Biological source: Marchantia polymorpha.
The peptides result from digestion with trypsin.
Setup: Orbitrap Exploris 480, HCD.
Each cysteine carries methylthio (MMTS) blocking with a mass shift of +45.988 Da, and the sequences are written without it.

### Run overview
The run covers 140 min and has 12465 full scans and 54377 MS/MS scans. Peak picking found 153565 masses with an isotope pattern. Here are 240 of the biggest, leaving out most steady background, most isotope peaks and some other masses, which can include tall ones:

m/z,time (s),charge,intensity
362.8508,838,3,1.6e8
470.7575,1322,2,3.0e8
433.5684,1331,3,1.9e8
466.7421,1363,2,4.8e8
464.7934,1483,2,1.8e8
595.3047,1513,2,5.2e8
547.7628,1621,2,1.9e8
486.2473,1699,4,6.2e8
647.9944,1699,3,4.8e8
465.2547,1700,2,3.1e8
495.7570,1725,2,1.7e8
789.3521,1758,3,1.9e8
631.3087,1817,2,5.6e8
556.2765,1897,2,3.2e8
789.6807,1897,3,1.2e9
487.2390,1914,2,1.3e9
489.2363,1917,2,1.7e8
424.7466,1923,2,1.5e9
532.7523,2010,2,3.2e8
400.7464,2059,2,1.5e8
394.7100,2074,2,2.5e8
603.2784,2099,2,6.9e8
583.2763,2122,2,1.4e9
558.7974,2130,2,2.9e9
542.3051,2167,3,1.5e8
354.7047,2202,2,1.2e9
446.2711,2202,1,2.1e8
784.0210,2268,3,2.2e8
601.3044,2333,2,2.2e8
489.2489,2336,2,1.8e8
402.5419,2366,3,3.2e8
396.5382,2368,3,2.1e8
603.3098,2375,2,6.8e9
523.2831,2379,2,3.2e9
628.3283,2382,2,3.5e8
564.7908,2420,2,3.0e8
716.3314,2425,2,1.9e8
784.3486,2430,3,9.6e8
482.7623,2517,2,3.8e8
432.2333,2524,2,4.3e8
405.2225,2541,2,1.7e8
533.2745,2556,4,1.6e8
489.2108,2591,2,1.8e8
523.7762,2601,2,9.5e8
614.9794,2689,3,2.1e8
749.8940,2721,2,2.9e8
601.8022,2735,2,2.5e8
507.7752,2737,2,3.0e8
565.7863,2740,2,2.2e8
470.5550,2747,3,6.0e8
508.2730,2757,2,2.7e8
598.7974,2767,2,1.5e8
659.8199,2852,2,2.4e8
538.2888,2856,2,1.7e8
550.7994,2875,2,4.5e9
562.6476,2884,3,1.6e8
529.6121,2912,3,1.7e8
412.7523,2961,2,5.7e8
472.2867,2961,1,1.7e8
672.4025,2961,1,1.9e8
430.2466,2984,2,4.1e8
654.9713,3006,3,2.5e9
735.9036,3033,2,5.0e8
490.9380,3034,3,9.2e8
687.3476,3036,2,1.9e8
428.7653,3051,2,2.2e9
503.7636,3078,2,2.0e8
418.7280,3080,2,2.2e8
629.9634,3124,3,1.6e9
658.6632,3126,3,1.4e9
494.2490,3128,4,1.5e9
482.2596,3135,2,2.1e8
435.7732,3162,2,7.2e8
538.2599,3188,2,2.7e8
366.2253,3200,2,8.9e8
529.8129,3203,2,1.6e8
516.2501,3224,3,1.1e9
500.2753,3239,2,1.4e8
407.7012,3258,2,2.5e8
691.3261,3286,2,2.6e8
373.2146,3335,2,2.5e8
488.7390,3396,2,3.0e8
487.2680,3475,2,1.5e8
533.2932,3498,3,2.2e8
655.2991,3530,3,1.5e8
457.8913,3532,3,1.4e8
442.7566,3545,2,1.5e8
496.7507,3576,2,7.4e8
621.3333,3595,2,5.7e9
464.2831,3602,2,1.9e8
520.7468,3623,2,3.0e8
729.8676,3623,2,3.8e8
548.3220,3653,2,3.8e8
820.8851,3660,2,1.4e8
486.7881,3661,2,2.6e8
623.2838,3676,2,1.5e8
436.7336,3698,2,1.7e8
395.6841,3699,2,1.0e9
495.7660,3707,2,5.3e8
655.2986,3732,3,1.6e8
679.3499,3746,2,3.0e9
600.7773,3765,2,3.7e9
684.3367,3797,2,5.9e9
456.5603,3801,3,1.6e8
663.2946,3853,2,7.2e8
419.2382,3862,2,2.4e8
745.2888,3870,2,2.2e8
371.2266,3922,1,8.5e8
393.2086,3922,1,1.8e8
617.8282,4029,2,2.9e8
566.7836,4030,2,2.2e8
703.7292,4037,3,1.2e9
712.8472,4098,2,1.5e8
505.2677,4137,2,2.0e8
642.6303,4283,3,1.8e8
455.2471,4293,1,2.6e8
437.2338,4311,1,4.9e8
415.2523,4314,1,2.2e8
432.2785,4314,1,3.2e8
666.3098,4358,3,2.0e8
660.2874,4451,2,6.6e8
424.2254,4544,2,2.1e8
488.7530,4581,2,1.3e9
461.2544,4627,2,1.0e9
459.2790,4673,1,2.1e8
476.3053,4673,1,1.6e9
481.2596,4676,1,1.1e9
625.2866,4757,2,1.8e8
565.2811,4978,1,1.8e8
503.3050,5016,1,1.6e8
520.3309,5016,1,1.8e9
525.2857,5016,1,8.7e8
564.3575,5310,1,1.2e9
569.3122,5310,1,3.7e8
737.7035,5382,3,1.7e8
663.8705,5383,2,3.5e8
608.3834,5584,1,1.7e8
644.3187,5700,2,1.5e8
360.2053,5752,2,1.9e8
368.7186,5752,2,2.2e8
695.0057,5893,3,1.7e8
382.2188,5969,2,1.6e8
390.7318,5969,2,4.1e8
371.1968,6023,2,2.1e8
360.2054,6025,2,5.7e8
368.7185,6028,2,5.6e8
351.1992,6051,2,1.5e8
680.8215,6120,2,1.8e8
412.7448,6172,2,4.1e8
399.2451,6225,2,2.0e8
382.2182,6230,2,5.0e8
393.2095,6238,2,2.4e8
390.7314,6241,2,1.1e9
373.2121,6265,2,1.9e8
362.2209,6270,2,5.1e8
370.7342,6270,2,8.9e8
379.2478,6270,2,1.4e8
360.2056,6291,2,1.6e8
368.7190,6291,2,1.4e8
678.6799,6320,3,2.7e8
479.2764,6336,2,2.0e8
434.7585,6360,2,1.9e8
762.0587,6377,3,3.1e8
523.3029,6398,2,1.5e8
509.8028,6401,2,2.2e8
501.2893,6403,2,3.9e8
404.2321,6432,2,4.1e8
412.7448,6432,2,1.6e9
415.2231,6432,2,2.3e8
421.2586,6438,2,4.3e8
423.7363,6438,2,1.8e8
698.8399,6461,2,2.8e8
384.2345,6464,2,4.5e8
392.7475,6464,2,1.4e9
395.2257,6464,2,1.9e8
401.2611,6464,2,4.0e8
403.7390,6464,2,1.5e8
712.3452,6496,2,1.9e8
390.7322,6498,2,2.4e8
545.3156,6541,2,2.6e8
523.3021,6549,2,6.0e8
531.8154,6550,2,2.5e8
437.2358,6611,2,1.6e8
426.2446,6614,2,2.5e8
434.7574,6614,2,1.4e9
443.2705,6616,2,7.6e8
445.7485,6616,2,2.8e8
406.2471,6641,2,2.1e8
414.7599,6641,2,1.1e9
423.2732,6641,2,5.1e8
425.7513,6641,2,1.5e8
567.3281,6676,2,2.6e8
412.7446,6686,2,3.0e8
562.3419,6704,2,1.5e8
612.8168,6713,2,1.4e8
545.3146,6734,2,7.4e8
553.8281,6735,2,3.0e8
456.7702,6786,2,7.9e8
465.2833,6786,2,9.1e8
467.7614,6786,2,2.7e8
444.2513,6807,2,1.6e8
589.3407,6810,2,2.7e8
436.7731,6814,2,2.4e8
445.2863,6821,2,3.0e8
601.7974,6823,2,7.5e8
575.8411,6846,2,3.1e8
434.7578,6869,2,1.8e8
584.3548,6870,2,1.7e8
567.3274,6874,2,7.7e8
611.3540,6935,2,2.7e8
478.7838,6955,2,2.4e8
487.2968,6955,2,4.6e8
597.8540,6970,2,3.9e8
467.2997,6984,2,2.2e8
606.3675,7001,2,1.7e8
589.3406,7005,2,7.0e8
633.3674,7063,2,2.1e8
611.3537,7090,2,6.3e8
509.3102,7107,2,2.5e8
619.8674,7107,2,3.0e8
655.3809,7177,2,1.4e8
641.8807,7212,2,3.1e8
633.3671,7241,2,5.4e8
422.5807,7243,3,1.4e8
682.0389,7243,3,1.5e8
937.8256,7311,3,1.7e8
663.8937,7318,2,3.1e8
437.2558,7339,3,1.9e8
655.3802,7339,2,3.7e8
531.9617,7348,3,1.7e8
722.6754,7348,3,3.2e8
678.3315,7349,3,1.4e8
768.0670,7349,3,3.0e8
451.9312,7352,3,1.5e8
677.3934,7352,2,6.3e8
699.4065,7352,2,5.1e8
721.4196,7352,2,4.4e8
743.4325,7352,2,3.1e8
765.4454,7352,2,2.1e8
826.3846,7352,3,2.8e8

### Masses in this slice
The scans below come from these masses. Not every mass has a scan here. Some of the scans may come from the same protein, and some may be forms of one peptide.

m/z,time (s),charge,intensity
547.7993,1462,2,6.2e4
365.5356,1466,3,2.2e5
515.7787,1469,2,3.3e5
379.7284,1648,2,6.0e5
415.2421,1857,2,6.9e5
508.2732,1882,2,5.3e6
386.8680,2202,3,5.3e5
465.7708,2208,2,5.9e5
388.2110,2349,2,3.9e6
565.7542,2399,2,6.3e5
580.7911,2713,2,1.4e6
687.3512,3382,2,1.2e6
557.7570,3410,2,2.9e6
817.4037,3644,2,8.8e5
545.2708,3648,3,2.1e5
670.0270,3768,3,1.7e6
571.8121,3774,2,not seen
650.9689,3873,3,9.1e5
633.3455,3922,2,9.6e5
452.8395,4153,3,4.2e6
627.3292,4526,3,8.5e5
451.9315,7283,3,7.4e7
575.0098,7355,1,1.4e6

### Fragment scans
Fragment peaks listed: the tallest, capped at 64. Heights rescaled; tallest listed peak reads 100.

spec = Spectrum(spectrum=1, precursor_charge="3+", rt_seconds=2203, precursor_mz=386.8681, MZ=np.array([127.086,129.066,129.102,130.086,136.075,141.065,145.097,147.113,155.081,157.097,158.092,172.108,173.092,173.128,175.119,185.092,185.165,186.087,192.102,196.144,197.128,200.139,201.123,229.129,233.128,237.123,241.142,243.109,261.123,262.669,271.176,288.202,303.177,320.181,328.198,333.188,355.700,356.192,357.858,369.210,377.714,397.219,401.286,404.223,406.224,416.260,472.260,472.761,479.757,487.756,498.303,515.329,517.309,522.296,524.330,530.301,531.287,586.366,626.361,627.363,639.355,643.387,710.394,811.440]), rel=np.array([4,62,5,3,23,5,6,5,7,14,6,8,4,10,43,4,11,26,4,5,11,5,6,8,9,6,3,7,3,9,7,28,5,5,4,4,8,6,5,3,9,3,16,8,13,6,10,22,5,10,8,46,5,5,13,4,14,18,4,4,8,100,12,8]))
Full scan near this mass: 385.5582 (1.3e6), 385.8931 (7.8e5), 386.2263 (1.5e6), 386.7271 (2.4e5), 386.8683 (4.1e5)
Ranked matches:
- SPYTADHVIR: 0.99
Ions assigned:
136.08	immonium Y
157.10	a2
158.09	y1-NH3
175.12	y1
185.09	b2
262.67	y4++
271.18	y2-NH3
288.20	y2
320.18	y5++
355.70	y6++
357.86	y9+++
397.22	y7-H2O++
406.22	y7++
487.76	y8++
524.33	y4
639.36	y5
710.39	y6
811.44	y7
Likely interfering peptide: GAGANILR, 2+, precursor 386.23. Ions: b2 129.07, b3 186.09, y3 401.29, y4 515.33, y5 586.37, y6 643.39

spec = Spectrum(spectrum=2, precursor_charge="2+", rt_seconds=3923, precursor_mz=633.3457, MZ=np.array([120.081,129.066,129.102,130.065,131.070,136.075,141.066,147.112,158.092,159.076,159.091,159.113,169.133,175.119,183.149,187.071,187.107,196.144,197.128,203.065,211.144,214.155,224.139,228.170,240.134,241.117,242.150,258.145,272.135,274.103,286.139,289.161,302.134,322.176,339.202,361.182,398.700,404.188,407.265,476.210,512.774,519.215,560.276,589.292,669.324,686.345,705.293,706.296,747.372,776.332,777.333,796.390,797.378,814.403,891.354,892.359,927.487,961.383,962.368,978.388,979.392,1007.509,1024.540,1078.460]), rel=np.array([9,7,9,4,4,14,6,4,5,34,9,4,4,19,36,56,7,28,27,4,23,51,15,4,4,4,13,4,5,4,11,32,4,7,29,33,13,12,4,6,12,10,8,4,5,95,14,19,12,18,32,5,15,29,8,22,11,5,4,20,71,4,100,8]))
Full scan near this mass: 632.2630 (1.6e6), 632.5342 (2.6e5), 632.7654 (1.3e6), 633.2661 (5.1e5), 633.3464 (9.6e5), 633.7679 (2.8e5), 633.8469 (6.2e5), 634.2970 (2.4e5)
Ranked matches:
- QLPIQPIDGER: 0.99
Ions assigned:
158.09	y1-NH3
159.08	int. GE-CO
175.12	y1
183.15	int. LP-CO
187.07	int. GE
211.14	int. LP
214.16	a2
224.14	b2-H2O
242.15	b2
286.14	int. IDG
322.18	b3-NH3
339.20	b3
361.18	y3
398.70	y7-H2O++
476.21	y4
512.77	y9++
589.29	y5
669.32	y6-NH3
686.35	y6
796.39	y7-H2O
797.38	y7-NH3
814.40	y7
927.49	y8
1007.51	y9-NH3
1024.54	y9

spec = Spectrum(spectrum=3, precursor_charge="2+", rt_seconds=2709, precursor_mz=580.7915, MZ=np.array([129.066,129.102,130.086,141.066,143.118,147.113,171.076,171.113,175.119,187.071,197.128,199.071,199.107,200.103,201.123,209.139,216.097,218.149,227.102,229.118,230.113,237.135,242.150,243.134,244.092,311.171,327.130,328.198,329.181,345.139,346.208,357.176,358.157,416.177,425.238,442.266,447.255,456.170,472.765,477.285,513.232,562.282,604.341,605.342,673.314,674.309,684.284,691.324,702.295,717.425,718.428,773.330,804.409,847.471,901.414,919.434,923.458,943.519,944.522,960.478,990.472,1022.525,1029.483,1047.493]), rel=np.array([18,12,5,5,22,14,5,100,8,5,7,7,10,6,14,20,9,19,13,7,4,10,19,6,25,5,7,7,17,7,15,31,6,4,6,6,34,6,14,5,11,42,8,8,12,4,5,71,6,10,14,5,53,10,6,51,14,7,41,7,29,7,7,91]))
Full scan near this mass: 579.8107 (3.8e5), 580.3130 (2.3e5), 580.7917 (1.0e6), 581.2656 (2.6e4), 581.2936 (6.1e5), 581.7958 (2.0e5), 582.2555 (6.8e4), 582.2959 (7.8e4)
Ranked matches:
- LGADLEDTQAK: 0.99
Ions assigned:
129.07	int. GA
129.10	y1-H2O
130.09	y1-NH3
143.12	a2
147.11	y1
171.11	b2
187.07	int. AD
200.10	int. QA
201.12	y2-NH3
218.15	y2
229.12	int. DL
230.11	int. TQ
242.15	b3
243.13	int. LE
244.09	int. GAD
327.13	int. DTQ-H2O
328.20	y3-H2O
329.18	y3-NH3
345.14	int. DTQ
346.21	y3
357.18	b4
358.16	int. DLE
416.18	int. DTQA
447.26	y4
562.28	y5
673.31	y6-H2O
691.32	y6
804.41	y7
919.43	y8
990.47	y9
1029.48	y10-H2O
1047.49	y10

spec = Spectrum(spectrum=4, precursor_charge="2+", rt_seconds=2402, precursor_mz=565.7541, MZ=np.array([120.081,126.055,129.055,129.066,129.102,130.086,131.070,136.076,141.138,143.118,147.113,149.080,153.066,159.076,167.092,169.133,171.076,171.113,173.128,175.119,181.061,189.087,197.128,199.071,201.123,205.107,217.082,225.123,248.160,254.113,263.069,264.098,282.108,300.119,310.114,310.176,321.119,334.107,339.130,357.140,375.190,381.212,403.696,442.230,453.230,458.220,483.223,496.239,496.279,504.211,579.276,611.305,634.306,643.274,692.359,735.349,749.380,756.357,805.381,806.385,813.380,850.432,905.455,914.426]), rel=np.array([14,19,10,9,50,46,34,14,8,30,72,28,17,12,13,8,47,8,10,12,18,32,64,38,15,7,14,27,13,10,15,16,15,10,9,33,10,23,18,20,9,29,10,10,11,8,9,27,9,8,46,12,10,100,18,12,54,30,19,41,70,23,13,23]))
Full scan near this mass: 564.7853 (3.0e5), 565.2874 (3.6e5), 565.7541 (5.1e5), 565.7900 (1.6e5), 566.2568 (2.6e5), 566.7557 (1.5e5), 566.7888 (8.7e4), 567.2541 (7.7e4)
Ranked matches:
- ESTGIM[+15.9949]DAYK: 0.99
Ions assigned:
129.10	y1-H2O
130.09	y1-NH3
136.08	immonium Y
147.11	y1
189.09	a2
199.07	b2-H2O
217.08	b2
300.12	b3-H2O
310.18	y2
334.11	int. M[+15.9949]DA
357.14	b4-H2O
381.21	y3
496.24	y4
579.28	y5-CH4SO
643.27	y5
692.36	y6-CH4SO
749.38	y7-CH4SO
756.36	y6
813.38	y7
850.43	y8-CH4SO
914.43	y8

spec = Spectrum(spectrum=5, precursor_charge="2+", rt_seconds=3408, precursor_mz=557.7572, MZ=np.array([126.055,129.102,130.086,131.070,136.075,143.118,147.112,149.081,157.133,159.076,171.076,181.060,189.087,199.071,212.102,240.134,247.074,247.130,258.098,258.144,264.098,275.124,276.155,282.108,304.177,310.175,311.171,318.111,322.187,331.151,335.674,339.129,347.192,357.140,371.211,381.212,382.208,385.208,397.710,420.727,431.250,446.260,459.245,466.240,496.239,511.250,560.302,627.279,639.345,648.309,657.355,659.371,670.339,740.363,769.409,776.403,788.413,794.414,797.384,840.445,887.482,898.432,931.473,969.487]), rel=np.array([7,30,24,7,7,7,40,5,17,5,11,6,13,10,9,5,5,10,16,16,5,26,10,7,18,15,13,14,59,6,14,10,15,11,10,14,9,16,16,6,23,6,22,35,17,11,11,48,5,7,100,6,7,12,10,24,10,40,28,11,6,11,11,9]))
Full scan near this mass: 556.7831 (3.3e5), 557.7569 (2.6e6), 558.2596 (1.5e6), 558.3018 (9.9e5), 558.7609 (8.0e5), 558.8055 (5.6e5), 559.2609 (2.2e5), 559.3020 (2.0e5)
Relative to scan 4, this peptide measures about 15.99 Da lighter. Recurring here: scan 4's y1, y2, y3 and y4. Moved by the same mass: that scan's y5 to 627.28, y6 to 740.36, y7 to 797.38, y8 to 898.43.
Ranked matches:
- ESTGIMDAYK: 0.99
Ions assigned:
129.10	y1-H2O
130.09	y1-NH3
136.08	immonium Y
147.11	y1
189.09	a2
199.07	b2-H2O
310.18	y2
318.11	int. MDA
357.14	b4-H2O
381.21	y3
496.24	y4
627.28	y5
740.36	y6
797.38	y7
898.43	y8

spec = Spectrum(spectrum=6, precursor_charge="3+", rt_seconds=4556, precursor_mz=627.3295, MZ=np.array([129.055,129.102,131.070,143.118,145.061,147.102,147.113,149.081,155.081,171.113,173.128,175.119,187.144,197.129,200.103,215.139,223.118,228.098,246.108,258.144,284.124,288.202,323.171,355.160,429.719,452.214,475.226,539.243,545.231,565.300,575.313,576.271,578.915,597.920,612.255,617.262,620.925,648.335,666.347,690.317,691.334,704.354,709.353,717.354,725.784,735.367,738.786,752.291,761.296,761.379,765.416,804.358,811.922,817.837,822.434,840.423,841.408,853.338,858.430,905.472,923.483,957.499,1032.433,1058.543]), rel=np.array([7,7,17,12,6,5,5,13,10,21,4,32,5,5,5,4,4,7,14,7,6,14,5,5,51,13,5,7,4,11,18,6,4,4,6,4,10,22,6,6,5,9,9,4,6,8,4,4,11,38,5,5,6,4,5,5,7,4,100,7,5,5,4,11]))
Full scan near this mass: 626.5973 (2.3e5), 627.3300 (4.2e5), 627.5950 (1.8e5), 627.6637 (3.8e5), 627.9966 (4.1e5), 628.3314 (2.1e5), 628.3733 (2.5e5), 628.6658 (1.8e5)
Ranked matches:
- VASPPQEITVPGEGTELR: 0.99
Ions assigned:
143.12	a2
155.08	int. PG
171.11	b2
175.12	y1
187.14	int. IT-CO
197.13	int. VP
215.14	int. IT
258.14	b3
284.12	int. PGE
288.20	y2
323.17	int. PPQ
355.16	int. PQE
429.72	y8++
452.21	int. PPQE
565.30	int. PPQEI
575.31	y5
666.35	int. PPQEIT
691.33	b7-H2O
704.35	y6
709.35	b7
761.38	y7
811.92	y15++
822.43	b8
840.42	y8-H2O
841.41	y8-NH3
858.43	y8
905.47	b9-H2O
923.48	b9
957.50	y9
1058.54	y10

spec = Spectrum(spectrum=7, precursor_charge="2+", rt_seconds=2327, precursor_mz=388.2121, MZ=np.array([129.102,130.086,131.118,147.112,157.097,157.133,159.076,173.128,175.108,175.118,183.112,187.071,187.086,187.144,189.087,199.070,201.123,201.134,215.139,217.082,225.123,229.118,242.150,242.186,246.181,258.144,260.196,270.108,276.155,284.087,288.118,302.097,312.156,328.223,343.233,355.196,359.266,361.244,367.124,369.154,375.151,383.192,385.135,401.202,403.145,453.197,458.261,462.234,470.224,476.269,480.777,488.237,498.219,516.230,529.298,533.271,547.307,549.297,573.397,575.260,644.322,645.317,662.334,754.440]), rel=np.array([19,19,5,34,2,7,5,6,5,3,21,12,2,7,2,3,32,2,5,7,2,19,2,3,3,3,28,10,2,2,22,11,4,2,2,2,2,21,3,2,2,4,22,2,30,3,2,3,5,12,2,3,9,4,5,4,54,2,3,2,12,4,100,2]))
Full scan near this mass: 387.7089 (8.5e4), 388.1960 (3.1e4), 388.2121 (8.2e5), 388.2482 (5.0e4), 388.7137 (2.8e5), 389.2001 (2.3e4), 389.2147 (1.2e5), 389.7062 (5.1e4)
Ranked matches:
- LDADTLK: 0.99
Ions assigned:
129.10	y1-H2O
130.09	y1-NH3
147.11	y1
159.08	int. DA-CO
187.07	int. DA
187.14	int. TL-CO
189.09	int. DT-CO
199.07	int. DT-H2O
201.12	a2
215.14	int. TL
217.08	int. DT
229.12	b2
242.19	y2-H2O
260.20	y2
270.11	int. ADT-H2O
288.12	int. ADT
302.10	int. DAD
343.23	y3-H2O
361.24	y3
401.20	int. ADTL
403.15	int. DADT
458.26	y4-H2O
476.27	y4
488.24	a5
498.22	b5-H2O
516.23	b5
529.30	y5-H2O
547.31	y5
644.32	y6-H2O
662.33	y6

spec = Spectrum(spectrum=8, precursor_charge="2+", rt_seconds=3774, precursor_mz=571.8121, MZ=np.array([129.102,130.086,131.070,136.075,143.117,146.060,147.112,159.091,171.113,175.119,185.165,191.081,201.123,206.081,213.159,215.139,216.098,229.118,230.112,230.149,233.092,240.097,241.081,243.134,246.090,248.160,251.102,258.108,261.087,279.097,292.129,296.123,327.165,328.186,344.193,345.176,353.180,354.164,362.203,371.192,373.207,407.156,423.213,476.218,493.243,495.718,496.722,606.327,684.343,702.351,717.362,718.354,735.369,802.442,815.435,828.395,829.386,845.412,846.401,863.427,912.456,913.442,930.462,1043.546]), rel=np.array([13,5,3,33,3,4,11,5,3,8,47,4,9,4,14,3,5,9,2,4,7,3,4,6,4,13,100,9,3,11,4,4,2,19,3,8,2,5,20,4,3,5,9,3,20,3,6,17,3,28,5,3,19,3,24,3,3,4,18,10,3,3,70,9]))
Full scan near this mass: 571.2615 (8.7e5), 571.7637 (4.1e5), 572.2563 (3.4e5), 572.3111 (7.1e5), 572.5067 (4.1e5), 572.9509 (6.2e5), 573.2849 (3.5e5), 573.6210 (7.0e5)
Ranked matches:
- VLDLEGNNIR: 0.90
Ions assigned:
175.12	y1
185.17	a2
213.16	b2
328.19	b3
684.34	y6-H2O
702.35	y6
815.44	y7
912.46	y8-H2O
913.44	y8-NH3
930.46	y8
1043.55	y9
Likely interfering peptide: DYQELMNTK, 2+, precursor 571.26. Ions: y1 147.11, y2 248.16, b2 279.10, y3 362.20, b3 407.16, y4 493.24, y5 606.33, y6 735.37, y7 863.43

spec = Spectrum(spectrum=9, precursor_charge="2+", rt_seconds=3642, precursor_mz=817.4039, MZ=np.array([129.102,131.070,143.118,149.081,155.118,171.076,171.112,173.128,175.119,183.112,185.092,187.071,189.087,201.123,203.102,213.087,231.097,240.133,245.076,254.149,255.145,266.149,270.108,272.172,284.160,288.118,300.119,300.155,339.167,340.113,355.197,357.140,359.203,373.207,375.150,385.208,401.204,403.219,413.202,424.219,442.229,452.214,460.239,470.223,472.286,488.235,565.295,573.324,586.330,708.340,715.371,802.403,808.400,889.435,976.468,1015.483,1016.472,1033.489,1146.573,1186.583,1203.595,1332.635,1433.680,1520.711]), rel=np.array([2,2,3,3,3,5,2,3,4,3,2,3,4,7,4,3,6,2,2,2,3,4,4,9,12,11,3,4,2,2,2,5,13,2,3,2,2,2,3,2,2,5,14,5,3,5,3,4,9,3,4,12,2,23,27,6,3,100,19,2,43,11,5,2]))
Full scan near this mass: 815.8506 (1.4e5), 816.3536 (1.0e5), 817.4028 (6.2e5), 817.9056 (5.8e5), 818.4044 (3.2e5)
Ranked matches:
- LSTEGLGSSSENLSPR: 0.99
Ions assigned:
143.12	int. GL-CO
171.08	int. ST-H2O
171.11	int. GL
173.13	a2
175.12	y1
183.11	b2-H2O
185.09	int. SP
187.07	int. EG
189.09	int. ST
201.12	b2
203.10	int. TE-CO
213.09	int. TE-H2O
231.10	int. TE
255.15	y2-NH3
270.11	int. TEG-H2O
272.17	y2
284.16	b3-H2O
288.12	int. TEG
300.16	int. EGL
359.20	y3
375.15	int. STEG
401.20	int. TEGL
413.20	b4-H2O
460.24	a5
470.22	b5-H2O
472.29	y4
488.24	b5
586.33	y5
708.34	y14-H2O++
715.37	y6
802.40	y7
808.40	prec-H2O++
889.44	y8
976.47	y9
1015.48	y10-H2O
1033.49	y10
1146.57	y11
1203.60	y12
1332.64	y13
1433.68	y14
1520.71	y15

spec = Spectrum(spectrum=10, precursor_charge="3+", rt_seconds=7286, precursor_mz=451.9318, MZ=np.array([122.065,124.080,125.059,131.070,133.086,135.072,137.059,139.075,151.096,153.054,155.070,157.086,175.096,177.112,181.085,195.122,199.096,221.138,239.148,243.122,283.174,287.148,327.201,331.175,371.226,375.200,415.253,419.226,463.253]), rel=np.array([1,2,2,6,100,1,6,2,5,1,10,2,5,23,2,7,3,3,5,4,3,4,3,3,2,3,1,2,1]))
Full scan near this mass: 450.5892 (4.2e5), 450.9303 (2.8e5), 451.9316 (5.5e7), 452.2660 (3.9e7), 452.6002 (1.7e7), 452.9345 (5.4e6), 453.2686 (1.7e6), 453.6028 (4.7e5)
Ranked matches: no peptide assigned

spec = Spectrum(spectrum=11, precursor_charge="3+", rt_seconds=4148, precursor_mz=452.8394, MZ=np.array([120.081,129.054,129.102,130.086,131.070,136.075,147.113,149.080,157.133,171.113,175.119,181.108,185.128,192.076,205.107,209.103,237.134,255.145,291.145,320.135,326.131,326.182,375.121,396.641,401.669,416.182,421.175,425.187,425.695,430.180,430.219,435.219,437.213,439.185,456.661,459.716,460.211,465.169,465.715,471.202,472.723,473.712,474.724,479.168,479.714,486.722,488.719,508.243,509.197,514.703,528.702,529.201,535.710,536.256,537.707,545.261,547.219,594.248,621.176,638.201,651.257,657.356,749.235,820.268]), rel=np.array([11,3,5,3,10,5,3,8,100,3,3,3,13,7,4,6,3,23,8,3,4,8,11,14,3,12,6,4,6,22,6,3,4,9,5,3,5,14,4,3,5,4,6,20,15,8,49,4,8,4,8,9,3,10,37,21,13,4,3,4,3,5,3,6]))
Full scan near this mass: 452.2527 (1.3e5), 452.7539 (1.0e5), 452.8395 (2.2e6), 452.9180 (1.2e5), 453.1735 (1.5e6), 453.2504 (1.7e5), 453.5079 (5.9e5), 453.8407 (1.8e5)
Ranked matches: unidentified

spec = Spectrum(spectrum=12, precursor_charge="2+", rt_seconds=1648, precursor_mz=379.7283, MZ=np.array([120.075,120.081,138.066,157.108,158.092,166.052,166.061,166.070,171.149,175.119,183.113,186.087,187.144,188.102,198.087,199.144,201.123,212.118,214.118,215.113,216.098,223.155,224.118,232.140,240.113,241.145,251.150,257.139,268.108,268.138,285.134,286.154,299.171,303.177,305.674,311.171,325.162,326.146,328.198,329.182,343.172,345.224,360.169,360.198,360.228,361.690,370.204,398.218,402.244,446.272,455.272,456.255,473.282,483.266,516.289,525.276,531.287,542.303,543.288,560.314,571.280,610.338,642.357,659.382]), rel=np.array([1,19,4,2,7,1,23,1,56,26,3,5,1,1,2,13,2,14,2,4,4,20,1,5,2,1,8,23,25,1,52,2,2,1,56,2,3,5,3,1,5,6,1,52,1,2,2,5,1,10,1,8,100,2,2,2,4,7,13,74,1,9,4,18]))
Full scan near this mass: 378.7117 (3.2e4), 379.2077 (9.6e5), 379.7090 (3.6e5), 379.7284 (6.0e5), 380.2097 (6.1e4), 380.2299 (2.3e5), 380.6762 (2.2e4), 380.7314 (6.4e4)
Ranked matches:
- VVNTLGR: 0.98
Ions assigned:
157.11	y1-H2O
158.09	y1-NH3
171.15	a2
175.12	y1
199.14	b2
215.11	y2-NH3
232.14	y2
311.17	int. NTL-H2O
328.20	y3-NH3
329.18	int. NTL
345.22	y3
446.27	y4
542.30	y5-H2O
543.29	y5-NH3
560.31	y5
642.36	y6-NH3
659.38	y6

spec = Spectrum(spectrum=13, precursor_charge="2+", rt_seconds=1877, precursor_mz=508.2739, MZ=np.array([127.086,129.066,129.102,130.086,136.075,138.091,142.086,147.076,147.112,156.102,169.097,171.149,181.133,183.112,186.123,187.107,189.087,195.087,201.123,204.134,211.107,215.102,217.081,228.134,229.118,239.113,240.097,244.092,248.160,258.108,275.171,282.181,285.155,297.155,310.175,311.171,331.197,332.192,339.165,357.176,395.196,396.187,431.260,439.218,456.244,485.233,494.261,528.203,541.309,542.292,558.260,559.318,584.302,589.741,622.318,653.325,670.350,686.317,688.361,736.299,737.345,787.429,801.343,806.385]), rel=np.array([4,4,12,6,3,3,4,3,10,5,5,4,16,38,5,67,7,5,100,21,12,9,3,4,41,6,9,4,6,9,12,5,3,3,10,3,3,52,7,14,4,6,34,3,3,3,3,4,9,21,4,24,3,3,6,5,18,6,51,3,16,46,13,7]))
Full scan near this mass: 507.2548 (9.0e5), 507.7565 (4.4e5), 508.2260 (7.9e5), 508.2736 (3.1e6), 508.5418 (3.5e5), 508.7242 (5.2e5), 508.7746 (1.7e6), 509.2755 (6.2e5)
Ranked matches:
- EVVEQVGAGK: 0.99
Ions assigned:
129.07	int. GA
129.10	y1-H2O
130.09	y1-NH3
147.11	y1
186.12	y2-H2O
187.11	y2-NH3
201.12	a2
204.13	y2
211.11	b2-H2O
228.13	int. QV
229.12	b2
240.10	int. EQ-H2O
258.11	int. EQ
275.17	y3
285.16	int. QVG
310.18	b3-H2O
332.19	y4
339.17	int. VEQ-H2O
357.18	int. VEQ
431.26	y5
439.22	b4-H2O
456.24	int. VVEQ
542.29	y6-NH3
559.32	y6
670.35	y7-H2O
688.36	y7
787.43	y8
Likely interfering peptide: DVDGAYM[+15.9949]TK, 2+, precursor 508.22. Ions: b2 215.10, y2 248.16, y3 395.20, y4 558.26, y6 686.32, y7 801.34

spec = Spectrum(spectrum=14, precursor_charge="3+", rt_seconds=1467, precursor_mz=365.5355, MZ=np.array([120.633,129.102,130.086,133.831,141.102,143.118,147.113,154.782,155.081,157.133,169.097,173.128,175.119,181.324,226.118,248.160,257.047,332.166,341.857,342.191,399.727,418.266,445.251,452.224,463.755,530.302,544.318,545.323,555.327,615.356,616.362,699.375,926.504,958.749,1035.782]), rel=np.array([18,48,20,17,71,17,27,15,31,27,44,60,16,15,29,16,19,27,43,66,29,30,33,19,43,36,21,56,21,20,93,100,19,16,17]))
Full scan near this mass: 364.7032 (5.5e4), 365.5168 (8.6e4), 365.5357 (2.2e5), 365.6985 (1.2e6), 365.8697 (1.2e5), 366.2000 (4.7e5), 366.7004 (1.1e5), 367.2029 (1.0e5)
Ranked matches:
- APGAVGSHGLTK: 0.99
Ions assigned:
129.10	y1-H2O
130.09	y1-NH3
141.10	a2
147.11	y1
169.10	b2
226.12	b3
248.16	y2
341.86	y11+++
399.73	y8++
418.27	y4
463.76	y10++
555.33	y5
699.38	y7
926.50	y10

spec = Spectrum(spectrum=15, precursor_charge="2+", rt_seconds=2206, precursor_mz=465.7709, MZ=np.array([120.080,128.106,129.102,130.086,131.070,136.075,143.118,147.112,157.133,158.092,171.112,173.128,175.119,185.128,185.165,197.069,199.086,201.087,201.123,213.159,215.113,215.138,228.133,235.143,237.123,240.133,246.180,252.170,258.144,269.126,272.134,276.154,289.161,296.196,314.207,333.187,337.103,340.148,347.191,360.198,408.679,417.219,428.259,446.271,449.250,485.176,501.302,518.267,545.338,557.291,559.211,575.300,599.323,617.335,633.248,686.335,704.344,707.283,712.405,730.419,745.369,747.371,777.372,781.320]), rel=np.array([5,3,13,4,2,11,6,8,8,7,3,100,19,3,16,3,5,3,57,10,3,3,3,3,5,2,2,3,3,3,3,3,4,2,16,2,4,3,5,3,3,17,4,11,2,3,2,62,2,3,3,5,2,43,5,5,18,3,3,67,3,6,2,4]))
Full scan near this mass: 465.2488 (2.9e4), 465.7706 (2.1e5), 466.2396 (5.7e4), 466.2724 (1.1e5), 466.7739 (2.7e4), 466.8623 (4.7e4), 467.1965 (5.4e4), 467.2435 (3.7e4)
Ranked matches:
- TVLVTGAGGR: 0.99
Ions assigned:
158.09	y1-NH3
173.13	a2
175.12	y1
185.17	int. VL-CO
201.12	b2
213.16	int. VL
215.11	y2-NH3
240.13	int. VTG-H2O
258.14	int. VTG
272.13	y3-NH3
289.16	y3
296.20	b3-H2O
314.21	b3
360.20	y4
417.22	y5
518.27	y6
599.32	y7-H2O
617.34	y7
712.41	y8-H2O
730.42	y8

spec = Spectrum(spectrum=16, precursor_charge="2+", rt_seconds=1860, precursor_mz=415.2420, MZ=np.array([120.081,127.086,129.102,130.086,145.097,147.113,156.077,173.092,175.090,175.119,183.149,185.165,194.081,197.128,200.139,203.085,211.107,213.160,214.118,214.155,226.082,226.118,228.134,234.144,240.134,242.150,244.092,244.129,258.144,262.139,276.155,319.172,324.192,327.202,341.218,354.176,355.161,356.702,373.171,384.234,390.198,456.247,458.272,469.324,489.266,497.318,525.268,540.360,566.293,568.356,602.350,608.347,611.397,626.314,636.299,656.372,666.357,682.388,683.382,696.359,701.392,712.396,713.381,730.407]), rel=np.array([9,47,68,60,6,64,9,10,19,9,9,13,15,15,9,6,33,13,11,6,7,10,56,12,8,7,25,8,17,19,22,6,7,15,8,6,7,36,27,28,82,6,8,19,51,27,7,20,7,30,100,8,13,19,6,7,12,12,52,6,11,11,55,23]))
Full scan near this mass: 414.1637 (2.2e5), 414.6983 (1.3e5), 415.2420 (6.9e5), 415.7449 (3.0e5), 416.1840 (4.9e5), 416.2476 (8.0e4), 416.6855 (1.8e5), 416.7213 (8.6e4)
Ranked matches:
- VQLVNEK: 0.98
Ions assigned:
129.10	y1-H2O
130.09	y1-NH3
147.11	y1
185.17	int. LV-CO
200.14	a2
211.11	b2-NH3
213.16	int. LV
214.12	int. VN
214.16	int. QL-CO
226.08	int. NE-H2O
228.13	b2
242.15	int. QL
244.09	int. NE
258.14	y2-H2O
276.16	y2
324.19	b3-NH3
327.20	int. LVN
341.22	b3
356.70	y6-H2O++
373.17	y3-NH3
390.20	y3
456.25	int. LVNE
489.27	y4
602.35	y5
712.40	y6-H2O
713.38	y6-NH3
730.41	y6

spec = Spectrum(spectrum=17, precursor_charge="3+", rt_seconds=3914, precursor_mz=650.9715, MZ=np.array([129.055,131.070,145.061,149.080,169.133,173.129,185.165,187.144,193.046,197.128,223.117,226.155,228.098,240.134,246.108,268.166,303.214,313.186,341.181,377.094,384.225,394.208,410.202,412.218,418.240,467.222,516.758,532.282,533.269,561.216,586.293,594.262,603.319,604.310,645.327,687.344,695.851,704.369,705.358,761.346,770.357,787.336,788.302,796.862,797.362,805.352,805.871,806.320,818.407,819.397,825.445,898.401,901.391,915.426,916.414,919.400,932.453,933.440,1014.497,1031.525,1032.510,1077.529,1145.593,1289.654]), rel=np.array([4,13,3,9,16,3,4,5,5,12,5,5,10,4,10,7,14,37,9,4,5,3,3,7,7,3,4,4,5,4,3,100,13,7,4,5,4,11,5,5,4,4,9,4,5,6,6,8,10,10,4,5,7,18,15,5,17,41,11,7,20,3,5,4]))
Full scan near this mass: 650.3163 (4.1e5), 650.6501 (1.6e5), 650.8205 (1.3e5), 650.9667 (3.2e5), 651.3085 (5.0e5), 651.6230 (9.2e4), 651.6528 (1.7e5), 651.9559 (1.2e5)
Ranked matches: none found

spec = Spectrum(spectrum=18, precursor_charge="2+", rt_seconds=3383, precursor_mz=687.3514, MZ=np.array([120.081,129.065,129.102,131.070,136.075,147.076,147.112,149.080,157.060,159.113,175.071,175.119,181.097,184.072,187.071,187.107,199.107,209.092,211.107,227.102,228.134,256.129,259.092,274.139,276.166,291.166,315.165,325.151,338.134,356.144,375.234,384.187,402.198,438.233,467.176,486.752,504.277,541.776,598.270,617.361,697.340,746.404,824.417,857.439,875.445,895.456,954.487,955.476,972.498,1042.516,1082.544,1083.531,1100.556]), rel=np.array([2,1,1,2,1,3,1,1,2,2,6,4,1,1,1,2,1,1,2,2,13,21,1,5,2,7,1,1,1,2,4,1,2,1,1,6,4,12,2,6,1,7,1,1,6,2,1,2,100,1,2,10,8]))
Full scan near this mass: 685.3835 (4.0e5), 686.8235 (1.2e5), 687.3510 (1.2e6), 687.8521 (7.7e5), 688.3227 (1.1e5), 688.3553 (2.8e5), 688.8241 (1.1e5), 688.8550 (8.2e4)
Ranked matches:
- SSVQPEELEVTR: 0.90
Ions assigned:
147.08	a2
157.06	b2-H2O
159.11	int. SV-CO
175.07	b2
175.12	y1
187.11	int. SV
199.11	int. PE-CO
209.09	int. PE-H2O
227.10	int. PE
228.13	int. VQ
256.13	b3-H2O
259.09	int. EE
274.14	b3
276.17	y2
315.17	int. SVQ
338.13	int. PEE-H2O
356.14	int. PEE
375.23	y3
384.19	b4-H2O
402.20	b4
486.75	y8++
504.28	y4
541.78	y9-H2O++
598.27	int. PEELE
617.36	y5
697.34	int. PEELEV
746.40	y6
857.44	y7-H2O
875.45	y7
954.49	y8-H2O
955.48	y8-NH3
972.50	y8
1082.54	y9-H2O
1083.53	y9-NH3
1100.56	y9

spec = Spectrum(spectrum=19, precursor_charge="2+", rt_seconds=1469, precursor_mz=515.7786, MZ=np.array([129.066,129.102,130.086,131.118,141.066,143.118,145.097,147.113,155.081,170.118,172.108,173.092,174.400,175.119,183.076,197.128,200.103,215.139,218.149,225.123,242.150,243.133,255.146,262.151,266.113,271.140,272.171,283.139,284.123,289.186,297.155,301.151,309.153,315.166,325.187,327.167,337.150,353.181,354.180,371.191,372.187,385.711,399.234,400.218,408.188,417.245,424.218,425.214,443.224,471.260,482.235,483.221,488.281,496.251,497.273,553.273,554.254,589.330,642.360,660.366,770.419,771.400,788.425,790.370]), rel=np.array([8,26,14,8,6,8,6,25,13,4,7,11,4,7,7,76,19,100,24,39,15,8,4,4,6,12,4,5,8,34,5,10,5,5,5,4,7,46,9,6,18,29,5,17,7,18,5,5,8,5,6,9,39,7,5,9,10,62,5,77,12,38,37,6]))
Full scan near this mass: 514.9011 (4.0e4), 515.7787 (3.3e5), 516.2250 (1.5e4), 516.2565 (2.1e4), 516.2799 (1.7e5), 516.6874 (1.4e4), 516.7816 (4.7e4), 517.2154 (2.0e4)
Ranked matches:
- ELQATAQAAK: 0.99
Ions assigned:
129.10	y1-H2O
130.09	y1-NH3
145.10	int. AT-CO
147.11	y1
155.08	int. AT-H2O
172.11	int. QA-CO
173.09	int. AT
200.10	int. QA
215.14	a2
218.15	y2
225.12	b2-H2O
242.15	int. LQ
243.13	b2
271.14	int. AQA
283.14	int. QAT-H2O
289.19	y3
301.15	int. QAT
353.18	b3-H2O
371.19	b3
372.19	int. QATA
385.71	y8-H2O++
399.23	y4-H2O
400.22	y4-NH3
417.25	y4
424.22	b4-H2O
471.26	y5-NH3
488.28	y5
589.33	y6
642.36	y7-H2O
660.37	y7
770.42	y8-H2O
771.40	y8-NH3
788.43	y8

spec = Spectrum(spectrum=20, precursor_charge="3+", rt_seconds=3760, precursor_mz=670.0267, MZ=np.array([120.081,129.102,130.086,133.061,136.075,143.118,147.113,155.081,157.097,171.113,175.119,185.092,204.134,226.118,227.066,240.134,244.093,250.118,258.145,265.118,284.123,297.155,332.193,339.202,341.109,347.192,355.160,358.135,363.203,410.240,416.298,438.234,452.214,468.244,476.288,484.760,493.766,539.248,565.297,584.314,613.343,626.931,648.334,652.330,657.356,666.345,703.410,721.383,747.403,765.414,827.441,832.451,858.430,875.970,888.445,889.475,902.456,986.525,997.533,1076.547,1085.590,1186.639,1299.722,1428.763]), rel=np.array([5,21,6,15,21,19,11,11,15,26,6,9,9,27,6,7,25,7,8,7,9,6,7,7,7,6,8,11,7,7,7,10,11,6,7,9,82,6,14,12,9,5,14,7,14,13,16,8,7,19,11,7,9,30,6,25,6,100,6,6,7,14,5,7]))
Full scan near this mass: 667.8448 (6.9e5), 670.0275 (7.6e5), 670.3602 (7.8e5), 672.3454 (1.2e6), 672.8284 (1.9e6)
Compared with scan 6, the neutral mass is about 128.09 Da heavier. Shared peaks include that scan's b2 and b3. Moved by the same mass: that scan's y2 to 416.30 (y3 here), y5 to 703.41 (y6 here), y6 to 832.45 (y7 here), y7 to 889.48 (y8 here), y8 to 986.53 (y9 here).
Ranked matches:
- VASPPQEITVPGEGTELRK: 0.99
Ions assigned:
129.10	y1-H2O
130.09	y1-NH3
143.12	a2
147.11	y1
155.08	int. PG
157.10	int. SP-CO
171.11	b2
185.09	int. SP
226.12	int. PQ
240.13	b3-H2O
244.09	int. GEG
258.15	b3
284.12	int. PGE
355.16	int. PQE
416.30	y3
452.21	int. PPQE
468.24	int. PQEI
484.76	y9-H2O++
493.77	y9++
565.30	int. PPQEI
584.31	y16+++
666.35	int. PPQEIT
703.41	y6
827.44	y15++
832.45	y7
875.97	y16++
889.48	y8
986.53	y9
1085.59	y10
1186.64	y11
1299.72	y12
1428.76	y13

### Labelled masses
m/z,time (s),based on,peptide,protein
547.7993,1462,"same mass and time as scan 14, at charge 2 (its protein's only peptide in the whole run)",APGAVGSHGLTK,DM2 domain-containing protein (A0A176WGZ0) (rests on one peptide)
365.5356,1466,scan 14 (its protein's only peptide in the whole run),APGAVGSHGLTK,DM2 domain-containing protein (A0A176WGZ0) (rests on one peptide)
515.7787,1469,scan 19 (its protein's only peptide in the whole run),ELQATAQAAK,Thioredoxin domain-containing protein (A0A176WBD0) (rests on one peptide)
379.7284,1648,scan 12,VVNTLGR,MINDY deubiquitinase domain-containing protein (A0A2R6WCS7)
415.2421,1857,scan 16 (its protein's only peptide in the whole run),VQLVNEK,Kinesin motor domain-containing protein (A0A176W645) (rests on one peptide)
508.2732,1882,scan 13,EVVEQVGAGK,MINDY deubiquitinase domain-containing protein (A0A2R6WCS7)
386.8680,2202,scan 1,SPYTADHVIR,DUF3700 domain-containing protein (A0A176WNU6)
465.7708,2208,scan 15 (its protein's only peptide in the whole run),TVLVTGAGGR,NAD(P)-binding domain-containing protein (A0A176W1I1) (rests on one peptide)
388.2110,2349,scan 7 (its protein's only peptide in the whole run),LDADTLK,Coiled-coil domain-containing protein SCD2 (A0A176WS73) (rests on one peptide)
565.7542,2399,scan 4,ESTGIM[+15.9949]DAYK,DUF3700 domain-containing protein (A0A176WNU6)
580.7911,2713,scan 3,LGADLEDTQAK,WPP domain-containing protein (A0AAF6BQA0)
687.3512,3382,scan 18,SSVQPEELEVTR,MINDY deubiquitinase domain-containing protein (A0A2R6WCS7)
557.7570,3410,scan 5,ESTGIMDAYK,DUF3700 domain-containing protein (A0A176WNU6)
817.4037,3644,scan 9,LSTEGLGSSSENLSPR,MINDY deubiquitinase domain-containing protein (A0A2R6WCS7)
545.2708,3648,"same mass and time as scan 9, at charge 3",LSTEGLGSSSENLSPR,MINDY deubiquitinase domain-containing protein (A0A2R6WCS7)
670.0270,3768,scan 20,VASPPQEITVPGEGTELRK,DUF3700 domain-containing protein (A0A176WNU6)
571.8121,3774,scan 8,VLDLEGNNIR,WPP domain-containing protein (A0AAF6BQA0)
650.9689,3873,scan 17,unassigned,-
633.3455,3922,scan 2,QLPIQPIDGER,MINDY deubiquitinase domain-containing protein (A0A2R6WCS7)
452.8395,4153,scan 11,unassigned,-
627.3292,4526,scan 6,VASPPQEITVPGEGTELR,DUF3700 domain-containing protein (A0A176WNU6)
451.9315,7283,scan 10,"probably an ethoxylated polymer, one of a series 44.026 Da apart in neutral mass",-
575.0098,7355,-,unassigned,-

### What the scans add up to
- Scans 1, 4, 5, 6 and 20: 4 peptides of DUF3700 domain-containing protein (AXG93_1593s1030, A0A176WNU6). These scans cover residues 9-37 and 116-125 of its 253 residues.
- Scans 2, 9, 12, 13 and 18: 5 peptides of MINDY deubiquitinase domain-containing protein (MARPO_0108s0010, A0A2R6WCS7). These scans cover residues 19-25, 323-332, 352-363, 378-388 and 465-480 of its 786 residues.
- Scans 3 and 8: 2 peptides of WPP domain-containing protein (Mp_6g09590, A0AAF6BQA0). These scans cover residues 22-32 and 300-309 of its 584 residues.